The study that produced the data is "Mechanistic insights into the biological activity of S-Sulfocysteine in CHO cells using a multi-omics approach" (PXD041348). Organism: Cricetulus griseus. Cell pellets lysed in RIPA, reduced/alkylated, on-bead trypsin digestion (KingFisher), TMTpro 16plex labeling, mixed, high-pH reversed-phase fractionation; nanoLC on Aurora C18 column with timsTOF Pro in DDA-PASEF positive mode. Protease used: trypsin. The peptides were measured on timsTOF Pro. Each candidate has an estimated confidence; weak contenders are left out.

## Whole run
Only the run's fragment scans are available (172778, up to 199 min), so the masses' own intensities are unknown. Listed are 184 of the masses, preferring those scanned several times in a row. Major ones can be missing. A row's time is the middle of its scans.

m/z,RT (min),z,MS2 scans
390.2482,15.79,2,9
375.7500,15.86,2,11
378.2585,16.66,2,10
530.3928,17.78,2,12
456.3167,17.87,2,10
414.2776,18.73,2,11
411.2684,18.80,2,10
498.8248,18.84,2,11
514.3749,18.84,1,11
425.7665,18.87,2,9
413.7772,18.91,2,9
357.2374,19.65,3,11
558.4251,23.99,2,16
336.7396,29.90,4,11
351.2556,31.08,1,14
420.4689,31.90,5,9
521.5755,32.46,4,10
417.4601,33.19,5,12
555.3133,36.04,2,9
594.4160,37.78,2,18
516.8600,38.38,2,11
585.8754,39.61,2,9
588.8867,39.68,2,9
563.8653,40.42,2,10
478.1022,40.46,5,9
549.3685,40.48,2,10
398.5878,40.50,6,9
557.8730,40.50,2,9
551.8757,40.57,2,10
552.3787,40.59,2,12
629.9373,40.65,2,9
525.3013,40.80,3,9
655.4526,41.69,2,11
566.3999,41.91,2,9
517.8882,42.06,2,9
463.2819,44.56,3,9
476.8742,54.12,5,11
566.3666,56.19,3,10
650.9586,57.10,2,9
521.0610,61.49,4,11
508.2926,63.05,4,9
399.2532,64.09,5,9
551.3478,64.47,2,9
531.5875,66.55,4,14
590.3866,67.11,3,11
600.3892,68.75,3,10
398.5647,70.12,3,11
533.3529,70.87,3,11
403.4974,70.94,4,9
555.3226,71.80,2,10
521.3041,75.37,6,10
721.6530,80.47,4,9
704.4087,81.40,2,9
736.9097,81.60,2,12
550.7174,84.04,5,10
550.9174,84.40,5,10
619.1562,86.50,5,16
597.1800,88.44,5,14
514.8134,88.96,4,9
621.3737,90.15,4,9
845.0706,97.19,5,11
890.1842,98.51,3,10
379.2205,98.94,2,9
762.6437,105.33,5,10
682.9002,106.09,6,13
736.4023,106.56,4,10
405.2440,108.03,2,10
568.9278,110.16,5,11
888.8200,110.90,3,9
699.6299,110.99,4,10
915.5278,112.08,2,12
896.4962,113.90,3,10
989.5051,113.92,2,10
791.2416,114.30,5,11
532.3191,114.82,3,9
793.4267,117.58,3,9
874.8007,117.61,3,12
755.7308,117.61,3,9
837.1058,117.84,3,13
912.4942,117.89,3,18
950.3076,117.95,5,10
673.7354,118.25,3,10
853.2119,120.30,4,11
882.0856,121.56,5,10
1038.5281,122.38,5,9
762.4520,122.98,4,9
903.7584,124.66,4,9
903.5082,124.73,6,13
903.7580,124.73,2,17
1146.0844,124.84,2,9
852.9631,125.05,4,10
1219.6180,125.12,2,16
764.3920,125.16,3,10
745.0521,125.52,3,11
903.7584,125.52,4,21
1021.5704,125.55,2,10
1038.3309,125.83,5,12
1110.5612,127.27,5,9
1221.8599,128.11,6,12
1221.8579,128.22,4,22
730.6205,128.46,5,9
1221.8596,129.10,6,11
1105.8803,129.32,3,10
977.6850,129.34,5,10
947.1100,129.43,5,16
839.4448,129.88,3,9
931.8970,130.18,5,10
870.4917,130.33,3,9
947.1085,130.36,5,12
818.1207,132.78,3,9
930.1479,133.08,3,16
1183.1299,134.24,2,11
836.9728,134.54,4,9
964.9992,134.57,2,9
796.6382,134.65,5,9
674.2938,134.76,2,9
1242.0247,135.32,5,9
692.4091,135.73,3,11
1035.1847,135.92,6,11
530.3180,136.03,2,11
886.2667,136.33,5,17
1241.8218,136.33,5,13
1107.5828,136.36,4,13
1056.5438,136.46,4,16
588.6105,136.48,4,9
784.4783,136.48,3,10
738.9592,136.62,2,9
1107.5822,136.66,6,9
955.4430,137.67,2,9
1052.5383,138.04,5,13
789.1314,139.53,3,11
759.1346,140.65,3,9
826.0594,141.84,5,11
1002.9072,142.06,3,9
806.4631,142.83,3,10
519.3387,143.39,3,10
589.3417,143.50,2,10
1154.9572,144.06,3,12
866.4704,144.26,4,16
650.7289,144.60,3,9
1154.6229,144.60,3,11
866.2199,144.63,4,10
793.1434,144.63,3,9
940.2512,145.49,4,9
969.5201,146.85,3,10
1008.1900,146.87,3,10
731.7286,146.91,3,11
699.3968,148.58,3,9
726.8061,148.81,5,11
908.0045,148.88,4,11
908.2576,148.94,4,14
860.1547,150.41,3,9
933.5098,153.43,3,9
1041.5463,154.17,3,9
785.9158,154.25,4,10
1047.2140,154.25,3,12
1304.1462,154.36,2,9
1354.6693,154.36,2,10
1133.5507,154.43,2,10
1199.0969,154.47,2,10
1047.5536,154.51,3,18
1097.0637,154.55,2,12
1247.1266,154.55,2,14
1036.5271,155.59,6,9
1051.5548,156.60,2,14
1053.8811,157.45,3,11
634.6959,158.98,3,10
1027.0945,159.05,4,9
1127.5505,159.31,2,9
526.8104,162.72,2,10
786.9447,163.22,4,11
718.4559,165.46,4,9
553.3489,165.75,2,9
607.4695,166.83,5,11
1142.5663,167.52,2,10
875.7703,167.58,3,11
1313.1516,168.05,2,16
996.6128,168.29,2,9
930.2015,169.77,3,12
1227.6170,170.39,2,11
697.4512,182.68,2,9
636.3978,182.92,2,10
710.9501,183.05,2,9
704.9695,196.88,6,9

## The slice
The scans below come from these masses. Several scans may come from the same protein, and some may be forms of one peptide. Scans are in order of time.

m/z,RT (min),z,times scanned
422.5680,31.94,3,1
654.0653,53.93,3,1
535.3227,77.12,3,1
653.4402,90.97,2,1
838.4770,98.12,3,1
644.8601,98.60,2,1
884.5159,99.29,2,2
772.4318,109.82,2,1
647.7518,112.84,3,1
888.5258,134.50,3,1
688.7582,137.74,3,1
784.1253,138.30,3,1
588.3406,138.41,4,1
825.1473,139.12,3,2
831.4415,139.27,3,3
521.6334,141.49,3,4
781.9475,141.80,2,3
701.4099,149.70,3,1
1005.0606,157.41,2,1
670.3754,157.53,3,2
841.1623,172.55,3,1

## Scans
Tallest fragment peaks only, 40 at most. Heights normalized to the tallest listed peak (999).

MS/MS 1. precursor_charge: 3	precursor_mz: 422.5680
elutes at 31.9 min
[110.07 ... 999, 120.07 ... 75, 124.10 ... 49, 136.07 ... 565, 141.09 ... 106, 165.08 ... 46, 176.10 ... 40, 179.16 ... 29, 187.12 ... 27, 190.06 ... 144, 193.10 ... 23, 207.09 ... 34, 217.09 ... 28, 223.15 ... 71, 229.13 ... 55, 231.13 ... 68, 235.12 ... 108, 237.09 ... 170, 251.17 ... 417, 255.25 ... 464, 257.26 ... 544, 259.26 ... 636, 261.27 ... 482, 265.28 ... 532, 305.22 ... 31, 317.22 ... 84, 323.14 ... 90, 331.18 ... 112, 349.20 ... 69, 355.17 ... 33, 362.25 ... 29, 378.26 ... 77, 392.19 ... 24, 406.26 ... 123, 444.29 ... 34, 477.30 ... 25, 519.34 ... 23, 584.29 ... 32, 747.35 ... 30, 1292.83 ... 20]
Rank 1: unassigned

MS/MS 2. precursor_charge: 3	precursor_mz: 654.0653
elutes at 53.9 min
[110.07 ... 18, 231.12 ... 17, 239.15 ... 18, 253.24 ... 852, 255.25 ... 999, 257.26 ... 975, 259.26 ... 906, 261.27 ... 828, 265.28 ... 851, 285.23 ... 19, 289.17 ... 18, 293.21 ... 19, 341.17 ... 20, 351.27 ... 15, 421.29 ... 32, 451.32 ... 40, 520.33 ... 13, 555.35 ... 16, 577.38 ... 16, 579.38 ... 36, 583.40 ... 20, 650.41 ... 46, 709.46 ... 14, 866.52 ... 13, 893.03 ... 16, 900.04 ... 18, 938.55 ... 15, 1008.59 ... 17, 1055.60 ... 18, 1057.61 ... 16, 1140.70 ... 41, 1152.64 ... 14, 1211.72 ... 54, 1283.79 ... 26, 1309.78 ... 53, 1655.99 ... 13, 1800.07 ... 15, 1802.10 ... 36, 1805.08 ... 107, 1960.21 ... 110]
Rank 1: (tmtpro)-K(tmtpro)QSSTAVAQK(tmtpro) - fairly confident, 90%
Protein: Nuclear mitotic apparatus protein 1 isoform X2 (Numa1, A0A9J7JDF8)
Labelled peaks: y1+ at 451.32 | b4++ at 520.33 | y2+ at 579.38 | y3+ at 650.41 | y7+ at 1008.59 | b5+ at 1140.70 | b6+ at 1211.72

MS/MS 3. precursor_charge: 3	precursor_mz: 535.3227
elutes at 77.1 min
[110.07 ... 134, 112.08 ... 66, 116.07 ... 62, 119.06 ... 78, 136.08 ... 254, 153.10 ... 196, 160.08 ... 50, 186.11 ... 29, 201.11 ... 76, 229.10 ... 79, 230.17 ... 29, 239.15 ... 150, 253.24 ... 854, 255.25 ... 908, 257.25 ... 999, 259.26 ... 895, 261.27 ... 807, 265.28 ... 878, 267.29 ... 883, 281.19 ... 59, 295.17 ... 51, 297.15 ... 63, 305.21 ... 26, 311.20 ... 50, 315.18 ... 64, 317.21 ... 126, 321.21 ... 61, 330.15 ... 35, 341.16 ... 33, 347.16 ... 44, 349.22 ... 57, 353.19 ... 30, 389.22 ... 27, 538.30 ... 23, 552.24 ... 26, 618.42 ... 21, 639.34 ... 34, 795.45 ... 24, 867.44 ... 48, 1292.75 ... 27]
Rank 1: (tmtpro)-K(tmtpro)PMTSYLR - fairly confident, 90%
Protein: Transcription factor A, mitochondrial (Tfam, A0A8C2MNZ5)
Labelled peaks: imm(Y) at 136.08 | whole tag at 305.21 | y4+ at 538.30 | y5+ at 639.34 | y7+ at 867.44

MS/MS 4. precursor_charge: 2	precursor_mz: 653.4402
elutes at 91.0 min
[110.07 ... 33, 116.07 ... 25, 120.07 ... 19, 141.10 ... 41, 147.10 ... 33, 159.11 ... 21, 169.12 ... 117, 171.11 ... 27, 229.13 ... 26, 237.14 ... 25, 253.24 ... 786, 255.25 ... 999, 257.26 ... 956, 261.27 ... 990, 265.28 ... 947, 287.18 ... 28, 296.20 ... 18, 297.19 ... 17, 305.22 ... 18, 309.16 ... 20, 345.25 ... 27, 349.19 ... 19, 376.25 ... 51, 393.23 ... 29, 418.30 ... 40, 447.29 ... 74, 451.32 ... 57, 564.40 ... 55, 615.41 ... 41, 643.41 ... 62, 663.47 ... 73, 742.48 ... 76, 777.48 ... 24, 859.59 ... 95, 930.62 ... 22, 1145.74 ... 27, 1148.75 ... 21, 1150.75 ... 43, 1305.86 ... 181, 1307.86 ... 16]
Rank 1: (tmtpro)-AAPVVLK(tmtpro) - fairly confident, 90%
Protein: Nuclear mitotic apparatus protein 1 isoform X2 (Numa1, A0A9J7JDF8)
Labelled peaks: b1+ at 376.25 | b2+ at 447.29 | y1+ at 451.32 | y2+ at 564.40 | a4+ at 615.41 | b4+ at 643.41 | y3+ at 663.47 | b5+ at 742.48 | y5+ at 859.59 | y6+ at 930.62 | precursor+ at 1305.86

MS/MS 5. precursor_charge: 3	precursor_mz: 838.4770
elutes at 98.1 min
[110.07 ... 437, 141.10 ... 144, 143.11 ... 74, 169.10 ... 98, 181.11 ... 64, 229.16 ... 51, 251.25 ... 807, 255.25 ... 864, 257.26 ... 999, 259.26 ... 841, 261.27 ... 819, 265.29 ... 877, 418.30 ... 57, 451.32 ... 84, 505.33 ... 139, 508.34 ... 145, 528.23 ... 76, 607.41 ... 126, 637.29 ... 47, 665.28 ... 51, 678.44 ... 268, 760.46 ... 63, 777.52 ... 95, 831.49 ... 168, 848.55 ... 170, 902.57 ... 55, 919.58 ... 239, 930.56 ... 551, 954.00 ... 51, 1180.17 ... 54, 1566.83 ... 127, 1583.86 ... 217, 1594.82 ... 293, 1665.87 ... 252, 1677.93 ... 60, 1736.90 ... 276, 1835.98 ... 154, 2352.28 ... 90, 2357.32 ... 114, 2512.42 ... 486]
Rank 1: (tmtpro)-LSPTGAVPAGC(cam)AAHAAVAVGK(tmtpro) - confident, 99%
Protein: Rab9 effector protein with kelch motifs (Rabepk, G3I8S0)
Labelled peaks: imm(H) at 110.07 | b1+ at 418.30 | y1+ at 451.32 | b2+ at 505.33 | y2+ at 508.34 | y3+ at 607.41 | y4+ at 678.44 | b5+ at 760.46 | y5+ at 777.52 | b6+ at 831.49 | y6+ at 848.55 | y7-NH3+ at 902.57 | y7+ at 919.58 | b7+ at 930.56 | b18++ at 954.00 | y14-NH3+ at 1566.83 | y14+ at 1583.86 | b14+ at 1594.82 | b15+ at 1665.87 | b16+ at 1736.90 | b17+ at 1835.98

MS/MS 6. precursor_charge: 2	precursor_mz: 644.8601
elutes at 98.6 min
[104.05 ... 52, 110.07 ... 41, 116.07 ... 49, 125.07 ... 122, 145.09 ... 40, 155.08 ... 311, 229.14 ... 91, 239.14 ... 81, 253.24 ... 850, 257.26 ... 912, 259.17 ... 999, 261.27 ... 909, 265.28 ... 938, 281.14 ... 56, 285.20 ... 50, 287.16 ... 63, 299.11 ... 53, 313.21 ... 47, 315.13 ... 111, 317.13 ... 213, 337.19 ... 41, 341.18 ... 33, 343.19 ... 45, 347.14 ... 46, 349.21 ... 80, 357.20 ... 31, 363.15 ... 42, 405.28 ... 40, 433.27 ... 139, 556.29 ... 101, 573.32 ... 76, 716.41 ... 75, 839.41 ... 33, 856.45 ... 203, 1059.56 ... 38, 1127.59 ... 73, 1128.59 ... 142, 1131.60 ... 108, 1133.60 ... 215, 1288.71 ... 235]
Rank 1: (tmtpro)-QPWPGIMR - fairly confident, 90%
Protein: Propionate--CoA ligase (Acss2, A0A9J7G9H9)
Labelled peaks: imm(M) at 104.05 | y5++ at 287.16 | a1+ at 405.28 | b1+ at 433.27 | y5-NH3+ at 556.29 | y5+ at 573.32 | b3+ at 716.41 | y7-NH3+ at 839.41 | y7+ at 856.45 | precursor+ at 1288.71

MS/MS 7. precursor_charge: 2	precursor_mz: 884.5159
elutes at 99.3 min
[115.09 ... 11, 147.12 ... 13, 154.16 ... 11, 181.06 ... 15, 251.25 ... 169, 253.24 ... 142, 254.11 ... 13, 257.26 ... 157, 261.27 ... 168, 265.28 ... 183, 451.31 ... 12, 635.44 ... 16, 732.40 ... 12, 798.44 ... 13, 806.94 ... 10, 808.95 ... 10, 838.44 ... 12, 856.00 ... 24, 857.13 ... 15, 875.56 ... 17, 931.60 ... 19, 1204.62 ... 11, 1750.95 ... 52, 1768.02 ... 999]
Rank 1: (tmtpro)-GGPFSSPQAALK(tmtpro) - fairly confident, 90%
Protein: Nuclear mitotic apparatus protein 1 isoform X2 (Numa1, A0A9J7JDF8)
Labelled peaks: y1+ at 451.31 | y3+ at 635.44 | b5-H2O+ at 732.40 | y6+ at 931.60 | b10+ at 1204.62 | precursor+ at 1768.02

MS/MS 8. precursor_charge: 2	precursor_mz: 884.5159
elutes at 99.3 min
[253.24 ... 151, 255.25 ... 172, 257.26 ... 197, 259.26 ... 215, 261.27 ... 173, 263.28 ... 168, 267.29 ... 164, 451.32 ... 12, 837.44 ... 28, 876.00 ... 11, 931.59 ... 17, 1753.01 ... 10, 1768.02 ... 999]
Rank 1: (tmtpro)-GGPFSSPQAALK(tmtpro) - tentative, 60%
Protein: Nuclear mitotic apparatus protein 1 isoform X2 (Numa1, A0A9J7JDF8), if the peptide is right
Labelled peaks: y1+ at 451.32 | b6+ at 837.44 | precursor-NH3++ at 876.00 | y6+ at 931.59 | precursor+ at 1768.02

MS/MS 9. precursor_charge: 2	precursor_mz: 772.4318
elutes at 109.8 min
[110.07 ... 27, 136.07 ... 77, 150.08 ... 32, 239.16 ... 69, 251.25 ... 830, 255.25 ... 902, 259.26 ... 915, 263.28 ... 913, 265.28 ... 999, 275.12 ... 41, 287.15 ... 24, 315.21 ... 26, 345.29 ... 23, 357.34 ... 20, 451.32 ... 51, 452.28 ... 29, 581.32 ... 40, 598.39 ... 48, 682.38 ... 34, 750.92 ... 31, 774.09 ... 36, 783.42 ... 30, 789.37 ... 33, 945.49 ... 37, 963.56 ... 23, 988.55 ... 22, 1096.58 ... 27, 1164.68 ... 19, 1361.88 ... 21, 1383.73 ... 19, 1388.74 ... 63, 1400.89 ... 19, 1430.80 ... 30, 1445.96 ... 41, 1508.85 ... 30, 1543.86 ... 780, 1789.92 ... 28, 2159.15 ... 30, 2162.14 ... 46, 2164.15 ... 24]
Rank 1: (tmtpro)-FETTYFK(tmtpro) - fairly confident, 90%
Protein: Propionate--CoA ligase (Acss2, A0A9J7G9H9)
Labelled peaks: imm(Y) at 136.07 | y1+ at 451.32 | b1+ at 452.28 | b2+ at 581.32 | y2+ at 598.39 | b3+ at 682.38 | b4+ at 783.42 | y5+ at 963.56 | precursor+ at 1543.86

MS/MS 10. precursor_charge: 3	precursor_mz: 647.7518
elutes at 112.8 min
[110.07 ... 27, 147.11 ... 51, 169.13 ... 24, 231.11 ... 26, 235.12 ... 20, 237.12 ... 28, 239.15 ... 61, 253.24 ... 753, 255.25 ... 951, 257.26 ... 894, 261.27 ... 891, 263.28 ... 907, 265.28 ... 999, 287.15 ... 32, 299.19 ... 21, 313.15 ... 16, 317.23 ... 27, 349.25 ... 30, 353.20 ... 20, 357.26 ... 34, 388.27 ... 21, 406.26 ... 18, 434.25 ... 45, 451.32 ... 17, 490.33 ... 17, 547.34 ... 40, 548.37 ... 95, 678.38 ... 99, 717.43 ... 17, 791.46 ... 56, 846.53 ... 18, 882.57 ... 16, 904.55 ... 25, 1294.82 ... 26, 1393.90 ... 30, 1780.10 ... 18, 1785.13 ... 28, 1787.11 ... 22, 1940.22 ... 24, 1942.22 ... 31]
Rank 1: (tmtpro)-ELMLLGK(tmtpro)PK(tmtpro) - fairly confident, 90%
Protein: Transcription factor A, mitochondrial (Tfam, A0A8C2MNZ5)
Labelled peaks: a1+ at 406.26 | b1+ at 434.25 | y1+ at 451.32 | b2+ at 547.34 | y2+ at 548.37 | b3+ at 678.38 | b4+ at 791.46 | b5+ at 904.55

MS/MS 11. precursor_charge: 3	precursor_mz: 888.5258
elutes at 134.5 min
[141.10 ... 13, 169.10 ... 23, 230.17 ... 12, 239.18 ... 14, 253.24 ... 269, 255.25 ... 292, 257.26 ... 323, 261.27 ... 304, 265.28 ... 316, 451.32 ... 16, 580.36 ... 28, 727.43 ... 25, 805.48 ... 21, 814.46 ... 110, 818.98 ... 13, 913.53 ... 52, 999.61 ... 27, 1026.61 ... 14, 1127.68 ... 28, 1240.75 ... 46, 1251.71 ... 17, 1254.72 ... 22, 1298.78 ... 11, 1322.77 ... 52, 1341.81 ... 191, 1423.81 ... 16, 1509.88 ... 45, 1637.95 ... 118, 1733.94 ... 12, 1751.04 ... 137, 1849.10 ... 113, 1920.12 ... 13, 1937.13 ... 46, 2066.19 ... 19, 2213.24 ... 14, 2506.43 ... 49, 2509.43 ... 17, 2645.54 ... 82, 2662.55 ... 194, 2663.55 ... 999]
Rank 1: (tmtpro)-FK(tmtpro)DQLTPAQLVSFEK(tmtpro) - confident, 99%
Protein: Transcription factor A, mitochondrial (Tfam, A0A8C2MNZ5)
Labelled peaks: y1+ at 451.32 | y2+ at 580.36 | y3+ at 727.43 | y4+ at 814.46 | y5+ at 913.53 | b3+ at 999.61 | y6+ at 1026.61 | b4+ at 1127.68 | b5+ at 1240.75 | y9+ at 1322.77 | b6+ at 1341.81 | y10+ at 1423.81 | b8+ at 1509.88 | b9+ at 1637.95 | b10+ at 1751.04 | b12-NH3+ at 1920.12 | b12+ at 1937.13 | b13-H2O+ at 2066.19 | b14+ at 2213.24 | precursor+ at 2663.55

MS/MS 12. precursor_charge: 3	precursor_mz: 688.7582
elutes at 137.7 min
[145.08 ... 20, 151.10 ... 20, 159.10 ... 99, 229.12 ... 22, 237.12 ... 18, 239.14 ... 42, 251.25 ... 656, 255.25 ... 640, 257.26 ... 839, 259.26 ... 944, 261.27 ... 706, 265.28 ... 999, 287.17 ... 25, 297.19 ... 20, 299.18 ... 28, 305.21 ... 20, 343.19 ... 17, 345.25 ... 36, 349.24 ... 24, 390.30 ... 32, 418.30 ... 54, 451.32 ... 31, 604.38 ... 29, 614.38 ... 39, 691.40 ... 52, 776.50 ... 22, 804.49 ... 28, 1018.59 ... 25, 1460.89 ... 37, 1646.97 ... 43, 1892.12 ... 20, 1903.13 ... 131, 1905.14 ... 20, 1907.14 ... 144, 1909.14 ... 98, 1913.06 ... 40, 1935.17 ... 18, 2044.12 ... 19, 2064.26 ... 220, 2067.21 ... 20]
Rank 1: (tmtpro)-LWSIVDK(tmtpro)YK(tmtpro) - fairly confident, 90%
Protein: Propionate--CoA ligase (Acss2, A0A9J7G9H9)
Labelled peaks: y2-NH3++ at 299.18 | whole tag at 305.21 | a1+ at 390.30 | b1+ at 418.30 | y1+ at 451.32 | b2+ at 604.38 | y2+ at 614.38 | b3+ at 691.40 | a4+ at 776.50 | b4+ at 804.49 | b6+ at 1018.59 | y7+ at 1460.89 | y8+ at 1646.97 | precursor+ at 2064.26

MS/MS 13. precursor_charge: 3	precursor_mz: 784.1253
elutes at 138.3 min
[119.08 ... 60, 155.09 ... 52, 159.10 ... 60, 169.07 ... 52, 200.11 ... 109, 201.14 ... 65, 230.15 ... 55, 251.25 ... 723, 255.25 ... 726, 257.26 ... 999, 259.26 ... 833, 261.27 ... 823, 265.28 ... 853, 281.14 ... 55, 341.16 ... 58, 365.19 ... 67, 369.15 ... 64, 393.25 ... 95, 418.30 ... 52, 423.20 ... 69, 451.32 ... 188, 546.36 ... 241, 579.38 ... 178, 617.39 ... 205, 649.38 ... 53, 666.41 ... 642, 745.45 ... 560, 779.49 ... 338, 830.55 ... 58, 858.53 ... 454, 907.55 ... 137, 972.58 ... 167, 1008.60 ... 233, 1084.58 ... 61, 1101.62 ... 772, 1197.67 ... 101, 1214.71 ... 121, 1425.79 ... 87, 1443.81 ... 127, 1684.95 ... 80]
Rank 1: (tmtpro)-LQAQLNELQTQLSQK(tmtpro) - confident, 99%
Protein: Nuclear mitotic apparatus protein 1 isoform X2 (Numa1, A0A9J7JDF8)
Labelled peaks: b1+ at 418.30 | y1+ at 451.32 | b2+ at 546.36 | y2+ at 579.38 | b3+ at 617.39 | y3-NH3+ at 649.38 | y3+ at 666.41 | b4+ at 745.45 | y4+ at 779.49 | b5+ at 858.53 | y5+ at 907.55 | b6+ at 972.58 | y6+ at 1008.60 | b7+ at 1101.62 | b8-NH3+ at 1197.67 | b8+ at 1214.71 | b10-H2O+ at 1425.79 | b10+ at 1443.81 | b12+ at 1684.95

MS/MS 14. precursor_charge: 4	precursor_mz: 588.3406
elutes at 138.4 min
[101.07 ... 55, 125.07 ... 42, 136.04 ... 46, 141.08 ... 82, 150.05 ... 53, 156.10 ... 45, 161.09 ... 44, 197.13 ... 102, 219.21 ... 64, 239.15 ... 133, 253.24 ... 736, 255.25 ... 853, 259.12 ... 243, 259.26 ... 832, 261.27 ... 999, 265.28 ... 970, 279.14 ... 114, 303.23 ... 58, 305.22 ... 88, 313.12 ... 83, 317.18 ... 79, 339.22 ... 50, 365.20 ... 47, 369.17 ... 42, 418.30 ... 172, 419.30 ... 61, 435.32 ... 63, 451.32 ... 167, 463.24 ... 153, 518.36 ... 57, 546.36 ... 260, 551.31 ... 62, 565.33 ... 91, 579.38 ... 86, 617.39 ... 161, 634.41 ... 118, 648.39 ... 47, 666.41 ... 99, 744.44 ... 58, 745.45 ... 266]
The same neutral mass as scan 13, at another charge and at about the same time. Shared peaks include scan 13's b1+, b2+, b3+, b4+, y1+, y2+ and y3+.
Rank 1: (tmtpro)-LQAQLNELQTQLSQK(tmtpro) - confident, 99%
Protein: Nuclear mitotic apparatus protein 1 isoform X2 (Numa1, A0A9J7JDF8)
Labelled peaks: imm(Q) at 101.07 | b1+ at 418.30 | y1+ at 451.32 | a2+ at 518.36 | b2+ at 546.36 | y2+ at 579.38 | b3+ at 617.39 | y3+ at 666.41 | b4+ at 745.45

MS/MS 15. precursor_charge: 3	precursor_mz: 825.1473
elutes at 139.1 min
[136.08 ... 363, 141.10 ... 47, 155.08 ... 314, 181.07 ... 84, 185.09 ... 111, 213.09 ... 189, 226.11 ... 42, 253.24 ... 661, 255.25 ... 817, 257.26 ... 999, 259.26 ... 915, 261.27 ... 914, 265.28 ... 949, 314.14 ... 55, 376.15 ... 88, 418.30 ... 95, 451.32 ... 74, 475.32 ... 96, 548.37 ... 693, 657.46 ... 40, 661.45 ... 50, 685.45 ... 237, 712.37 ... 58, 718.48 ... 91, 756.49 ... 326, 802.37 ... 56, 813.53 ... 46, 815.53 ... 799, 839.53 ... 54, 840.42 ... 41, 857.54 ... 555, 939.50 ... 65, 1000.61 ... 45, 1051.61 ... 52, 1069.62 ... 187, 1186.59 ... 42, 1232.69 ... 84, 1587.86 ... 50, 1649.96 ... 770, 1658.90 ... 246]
Rank 1: (tmtpro)-IGPIATPDYIQNAPGLPK(tmtpro) - confident, 99%
Protein: Propionate--CoA ligase (Acss2, A0A9J7G9H9)
Labelled peaks: imm(Y) at 136.08 | int(QNA) at 314.14 | int(PDY) at 376.15 | b1+ at 418.30 | y1+ at 451.32 | b2+ at 475.32 | y2+ at 548.37 | a4+ at 657.46 | y3+ at 661.45 | b4+ at 685.45 | y4+ at 718.48 | b5+ at 756.49 | y5+ at 815.53 | b6-H2O+ at 839.53 | b6+ at 857.54 | y7+ at 1000.61 | b8-H2O+ at 1051.61 | b8+ at 1069.62 | b9+ at 1232.69 | b12+ at 1587.86 | b13+ at 1658.90

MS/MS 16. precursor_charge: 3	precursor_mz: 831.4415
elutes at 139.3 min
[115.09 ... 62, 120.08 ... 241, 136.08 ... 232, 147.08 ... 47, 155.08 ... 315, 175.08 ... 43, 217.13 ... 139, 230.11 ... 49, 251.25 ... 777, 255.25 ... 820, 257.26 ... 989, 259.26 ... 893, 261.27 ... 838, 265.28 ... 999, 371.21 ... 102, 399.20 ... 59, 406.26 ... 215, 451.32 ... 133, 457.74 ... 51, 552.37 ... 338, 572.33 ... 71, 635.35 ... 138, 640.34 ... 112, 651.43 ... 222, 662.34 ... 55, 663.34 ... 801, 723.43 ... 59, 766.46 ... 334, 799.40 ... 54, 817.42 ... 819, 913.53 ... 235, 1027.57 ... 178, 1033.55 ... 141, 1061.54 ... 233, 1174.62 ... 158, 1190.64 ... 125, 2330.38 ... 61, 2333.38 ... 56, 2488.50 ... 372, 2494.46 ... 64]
Rank 1: (tmtpro)-TPC(cam)PGPFLQYNFDVTK(tmtpro) - confident, 99%
Protein: Propionate--CoA ligase (Acss2, A0A9J7G9H9)
Labelled peaks: imm(F) at 120.08 | imm(Y) at 136.08 | int(PGPF) at 399.20 | b1+ at 406.26 | y1+ at 451.32 | y2+ at 552.37 | a3+ at 635.35 | int(PGPFLQ) at 640.34 | y3+ at 651.43 | b3+ at 663.34 | y4+ at 766.46 | b5-H2O+ at 799.40 | b5+ at 817.42 | y5+ at 913.53 | y6+ at 1027.57 | a7+ at 1033.55 | b7+ at 1061.54 | b8+ at 1174.62 | y7+ at 1190.64

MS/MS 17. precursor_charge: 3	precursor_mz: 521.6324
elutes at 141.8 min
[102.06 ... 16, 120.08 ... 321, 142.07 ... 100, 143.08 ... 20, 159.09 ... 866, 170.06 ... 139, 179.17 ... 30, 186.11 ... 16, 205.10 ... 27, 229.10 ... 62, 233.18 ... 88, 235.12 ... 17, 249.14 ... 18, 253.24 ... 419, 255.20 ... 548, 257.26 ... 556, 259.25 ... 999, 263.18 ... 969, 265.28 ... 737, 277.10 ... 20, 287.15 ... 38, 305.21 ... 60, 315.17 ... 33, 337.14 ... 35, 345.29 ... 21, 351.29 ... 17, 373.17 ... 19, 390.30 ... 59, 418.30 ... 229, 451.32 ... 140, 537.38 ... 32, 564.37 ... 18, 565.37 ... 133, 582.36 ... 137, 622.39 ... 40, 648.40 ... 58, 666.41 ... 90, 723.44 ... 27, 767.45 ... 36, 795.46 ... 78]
Rank 1: (tmtpro)-IFTEWMK(tmtpro) - confident, 99%
Protein: Propionate--CoA ligase (Acss2, A0A9J7G9H9)
Labelled peaks: imm(E) at 102.06 | imm(F) at 120.08 | imm(W) at 159.09 | whole tag at 305.21 | a1+ at 390.30 | b1+ at 418.30 | y1+ at 451.32 | a2+ at 537.38 | b2+ at 565.37 | y2+ at 582.36 | b3-H2O+ at 648.40 | b3+ at 666.41 | b4+ at 795.46

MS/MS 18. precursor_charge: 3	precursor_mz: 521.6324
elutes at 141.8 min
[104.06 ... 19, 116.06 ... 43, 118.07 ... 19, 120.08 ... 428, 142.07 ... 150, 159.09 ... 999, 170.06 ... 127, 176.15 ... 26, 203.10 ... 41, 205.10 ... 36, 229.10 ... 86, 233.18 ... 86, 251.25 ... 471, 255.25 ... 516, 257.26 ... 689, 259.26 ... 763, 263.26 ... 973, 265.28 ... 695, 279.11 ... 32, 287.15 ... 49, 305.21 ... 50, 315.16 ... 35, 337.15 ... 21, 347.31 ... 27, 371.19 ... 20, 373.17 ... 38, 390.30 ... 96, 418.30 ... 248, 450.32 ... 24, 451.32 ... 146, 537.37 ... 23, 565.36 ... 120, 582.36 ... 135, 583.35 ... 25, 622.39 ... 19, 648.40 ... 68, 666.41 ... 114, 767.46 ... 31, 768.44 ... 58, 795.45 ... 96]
The same precursor as scan 17 and at about the same time. The peaks in common include scan 17's b1+, b2+, b3+, b4+, y1+ and y2+.
Rank 1: (tmtpro)-IFTEWMK(tmtpro) - confident, 99%
Protein: Propionate--CoA ligase (Acss2, A0A9J7G9H9)
Labelled peaks: imm(F) at 120.08 | imm(W) at 159.09 | whole tag at 305.21 | a1+ at 390.30 | b1+ at 418.30 | y1+ at 451.32 | a2+ at 537.37 | b2+ at 565.36 | y2+ at 582.36 | b3-H2O+ at 648.40 | b3+ at 666.41 | a4+ at 767.46 | y3+ at 768.44 | b4+ at 795.45

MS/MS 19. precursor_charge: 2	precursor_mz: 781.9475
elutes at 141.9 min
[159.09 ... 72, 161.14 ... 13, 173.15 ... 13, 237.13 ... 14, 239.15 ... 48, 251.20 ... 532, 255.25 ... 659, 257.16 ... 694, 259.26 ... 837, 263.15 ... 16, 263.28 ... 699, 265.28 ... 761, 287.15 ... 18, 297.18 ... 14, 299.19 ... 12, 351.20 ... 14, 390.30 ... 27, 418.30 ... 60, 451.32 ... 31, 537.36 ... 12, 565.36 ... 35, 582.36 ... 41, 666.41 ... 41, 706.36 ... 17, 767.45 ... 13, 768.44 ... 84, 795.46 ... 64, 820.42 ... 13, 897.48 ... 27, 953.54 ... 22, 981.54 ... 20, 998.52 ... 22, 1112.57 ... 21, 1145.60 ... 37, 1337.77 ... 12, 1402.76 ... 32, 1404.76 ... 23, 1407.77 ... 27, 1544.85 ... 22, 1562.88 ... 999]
Same neutral mass as scan 17, in a different charge state and at about the same time. The peaks in common include scan 17's b1+, b2+, b3+, b4+, y1+ and y2+.
Rank 1: (tmtpro)-IFTEWMK(tmtpro) - fairly confident, 90%
Protein: Propionate--CoA ligase (Acss2, A0A9J7G9H9)
Labelled peaks: imm(W) at 159.09 | a1+ at 390.30 | b1+ at 418.30 | y1+ at 451.32 | b2+ at 565.36 | y2+ at 582.36 | b3+ at 666.41 | y3+ at 768.44 | b4+ at 795.46 | y4+ at 897.48 | a5+ at 953.54 | b5+ at 981.54 | y5+ at 998.52 | b6+ at 1112.57 | y6+ at 1145.60 | precursor+ at 1562.88

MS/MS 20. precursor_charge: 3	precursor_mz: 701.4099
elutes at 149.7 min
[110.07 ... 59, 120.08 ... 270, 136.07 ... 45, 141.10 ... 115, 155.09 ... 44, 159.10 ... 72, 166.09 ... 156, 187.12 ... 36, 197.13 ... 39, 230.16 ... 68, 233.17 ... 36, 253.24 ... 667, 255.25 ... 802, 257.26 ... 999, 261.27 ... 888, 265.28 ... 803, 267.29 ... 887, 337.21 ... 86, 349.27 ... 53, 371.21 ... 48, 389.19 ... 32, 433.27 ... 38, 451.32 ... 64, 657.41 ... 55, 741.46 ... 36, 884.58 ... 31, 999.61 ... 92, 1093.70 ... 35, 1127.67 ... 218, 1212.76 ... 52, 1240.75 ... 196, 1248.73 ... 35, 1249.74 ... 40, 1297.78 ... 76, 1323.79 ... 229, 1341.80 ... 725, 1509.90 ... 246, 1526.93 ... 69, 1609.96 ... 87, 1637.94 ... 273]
Relative to scan 11, the neutral mass is about 561.35 Da lighter. Recurring here: scan 11's b3+, b4+, b5+, b6+, b8+ and b9+.
Rank 1: (tmtpro)-FK(tmtpro)DQLTPAQLVSF - confident, 99%
Protein: Transcription factor A, mitochondrial (Tfam, A0A8C2MNZ5)
Labelled peaks: imm(F) at 120.08 | y1+ at 166.09 | b2+ at 884.58 | b3+ at 999.61 | b4+ at 1127.67 | a5+ at 1212.76 | b5+ at 1240.75 | b6-H2O+ at 1323.79 | b6+ at 1341.80 | b8+ at 1509.90 | b9+ at 1637.94

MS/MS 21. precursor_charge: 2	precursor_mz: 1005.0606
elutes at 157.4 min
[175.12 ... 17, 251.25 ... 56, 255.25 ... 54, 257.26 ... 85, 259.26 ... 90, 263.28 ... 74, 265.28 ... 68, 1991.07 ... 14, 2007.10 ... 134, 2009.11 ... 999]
Rank 1: (tmtpro)-ELLVQVC(cam)QFSNVLR - tentative, 60%
Protein: Propionate--CoA ligase (Acss2, A0A9J7G9H9), if the peptide is right
Labelled peaks: y1+ at 175.12 | precursor+ at 2009.11

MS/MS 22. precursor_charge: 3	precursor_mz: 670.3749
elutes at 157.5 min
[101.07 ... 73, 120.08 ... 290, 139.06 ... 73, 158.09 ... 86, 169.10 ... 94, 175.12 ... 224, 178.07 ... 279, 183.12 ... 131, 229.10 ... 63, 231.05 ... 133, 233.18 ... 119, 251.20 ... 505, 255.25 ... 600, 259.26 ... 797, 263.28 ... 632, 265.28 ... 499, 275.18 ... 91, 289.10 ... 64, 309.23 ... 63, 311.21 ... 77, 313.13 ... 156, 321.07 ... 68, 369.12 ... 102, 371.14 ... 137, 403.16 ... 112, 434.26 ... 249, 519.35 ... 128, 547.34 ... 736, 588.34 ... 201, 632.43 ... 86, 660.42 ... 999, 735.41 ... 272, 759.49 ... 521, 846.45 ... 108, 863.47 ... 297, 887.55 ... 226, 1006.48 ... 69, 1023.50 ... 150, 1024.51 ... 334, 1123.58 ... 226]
Rank 1: (tmtpro)-ELLVQVC(cam)QFSNVLR - confident, 99%
Protein: Propionate--CoA ligase (Acss2, A0A9J7G9H9)
Labelled peaks: imm(Q) at 101.07 | imm(F) at 120.08 | y1-NH3+ at 158.09 | y1+ at 175.12 | b1+ at 434.26 | a2+ at 519.35 | b2+ at 547.34 | y5+ at 588.34 | a3+ at 632.43 | b3+ at 660.42 | y6+ at 735.41 | b4+ at 759.49 | y7-NH3+ at 846.45 | y7+ at 863.47 | b5+ at 887.55 | y8-NH3+ at 1006.48 | y8+ at 1023.50

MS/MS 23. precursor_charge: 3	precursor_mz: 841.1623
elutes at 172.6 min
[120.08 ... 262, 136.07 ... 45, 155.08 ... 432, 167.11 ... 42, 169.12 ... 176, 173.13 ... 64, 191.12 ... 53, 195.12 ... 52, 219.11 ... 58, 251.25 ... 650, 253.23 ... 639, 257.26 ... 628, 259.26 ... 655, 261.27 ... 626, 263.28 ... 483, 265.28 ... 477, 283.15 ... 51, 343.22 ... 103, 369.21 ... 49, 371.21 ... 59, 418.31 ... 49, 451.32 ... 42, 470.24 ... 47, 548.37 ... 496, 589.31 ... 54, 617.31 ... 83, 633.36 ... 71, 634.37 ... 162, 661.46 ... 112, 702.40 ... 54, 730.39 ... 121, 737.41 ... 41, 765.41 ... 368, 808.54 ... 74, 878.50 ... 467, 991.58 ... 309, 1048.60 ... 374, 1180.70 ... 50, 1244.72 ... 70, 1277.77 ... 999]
Rank 1: (tmtpro)-ISEMLLGPVPPGFAFLPK(tmtpro) - confident, 99%
Protein: tRNA-dihydrouridine(47) synthase [NAD(P)(+)] (Dus3l, A0A9J7FZ33)
Labelled peaks: imm(F) at 120.08 | y1+ at 451.32 | int(PPGFA) at 470.24 | y2+ at 548.37 | int(PPGFAF) at 617.31 | b3+ at 634.37 | y3+ at 661.46 | a4+ at 737.41 | b4+ at 765.41 | b5+ at 878.50 | b6+ at 991.58 | b7+ at 1048.60 | y8+ at 1180.70 | b9+ at 1244.72 | y9+ at 1277.77

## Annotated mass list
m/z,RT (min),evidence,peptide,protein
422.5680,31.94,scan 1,unknown,-
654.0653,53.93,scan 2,(tmtpro)-K(tmtpro)QSSTAVAQK(tmtpro),Numa1
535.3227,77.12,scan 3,(tmtpro)-K(tmtpro)PMTSYLR,Tfam
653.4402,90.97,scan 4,(tmtpro)-AAPVVLK(tmtpro),Numa1
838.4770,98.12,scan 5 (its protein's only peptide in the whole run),(tmtpro)-LSPTGAVPAGC(cam)AAHAAVAVGK(tmtpro),Rabepk (rests on one peptide)
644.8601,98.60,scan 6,(tmtpro)-QPWPGIMR,Acss2
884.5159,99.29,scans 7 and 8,(tmtpro)-GGPFSSPQAALK(tmtpro),Numa1
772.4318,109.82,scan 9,(tmtpro)-FETTYFK(tmtpro),Acss2
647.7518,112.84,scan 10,(tmtpro)-ELMLLGK(tmtpro)PK(tmtpro),Tfam
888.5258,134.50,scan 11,(tmtpro)-FK(tmtpro)DQLTPAQLVSFEK(tmtpro),Tfam
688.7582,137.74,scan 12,(tmtpro)-LWSIVDK(tmtpro)YK(tmtpro),Acss2
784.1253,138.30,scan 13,(tmtpro)-LQAQLNELQTQLSQK(tmtpro),Numa1
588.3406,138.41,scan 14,(tmtpro)-LQAQLNELQTQLSQK(tmtpro),Numa1
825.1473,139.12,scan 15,(tmtpro)-IGPIATPDYIQNAPGLPK(tmtpro),Acss2
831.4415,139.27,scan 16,(tmtpro)-TPC(cam)PGPFLQYNFDVTK(tmtpro),Acss2
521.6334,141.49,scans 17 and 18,(tmtpro)-IFTEWMK(tmtpro),Acss2
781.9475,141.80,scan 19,(tmtpro)-IFTEWMK(tmtpro),Acss2
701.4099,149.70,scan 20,(tmtpro)-FK(tmtpro)DQLTPAQLVSF,Tfam
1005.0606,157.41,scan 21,(tmtpro)-ELLVQVC(cam)QFSNVLR (uncertain),"Acss2, if the peptide is right"
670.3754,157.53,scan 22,(tmtpro)-ELLVQVC(cam)QFSNVLR,Acss2
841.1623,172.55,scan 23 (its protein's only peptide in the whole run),(tmtpro)-ISEMLLGPVPPGFAFLPK(tmtpro),Dus3l (rests on one peptide)

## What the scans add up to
- Scans 2, 4, 7, 13 and 14: 4 peptides of Nuclear mitotic apparatus protein 1 isoform X2 (Numa1, A0A9J7JDF8). These scans cover residues 947-958, 1589-1603, 2023-2032 and 2034-2040 of its 2110 residues. Scan 8 may belong here too.
- Scans 3, 10, 11 and 20: 4 peptides of Transcription factor A, mitochondrial (Tfam, A0A8C2MNZ5). These scans cover residues 52-59, 117-131 and 148-156 of its 243 residues.
- Scans 6, 9, 12, 15, 16, 17, 18, 19 and 22: 7 peptides of Propionate--CoA ligase (Acss2, A0A9J7G9H9). These scans cover residues 73-88, 91-97, 140-153, 419-427, 545-552, 561-567 and 664-681 of its 726 residues. Scan 21 may belong here too.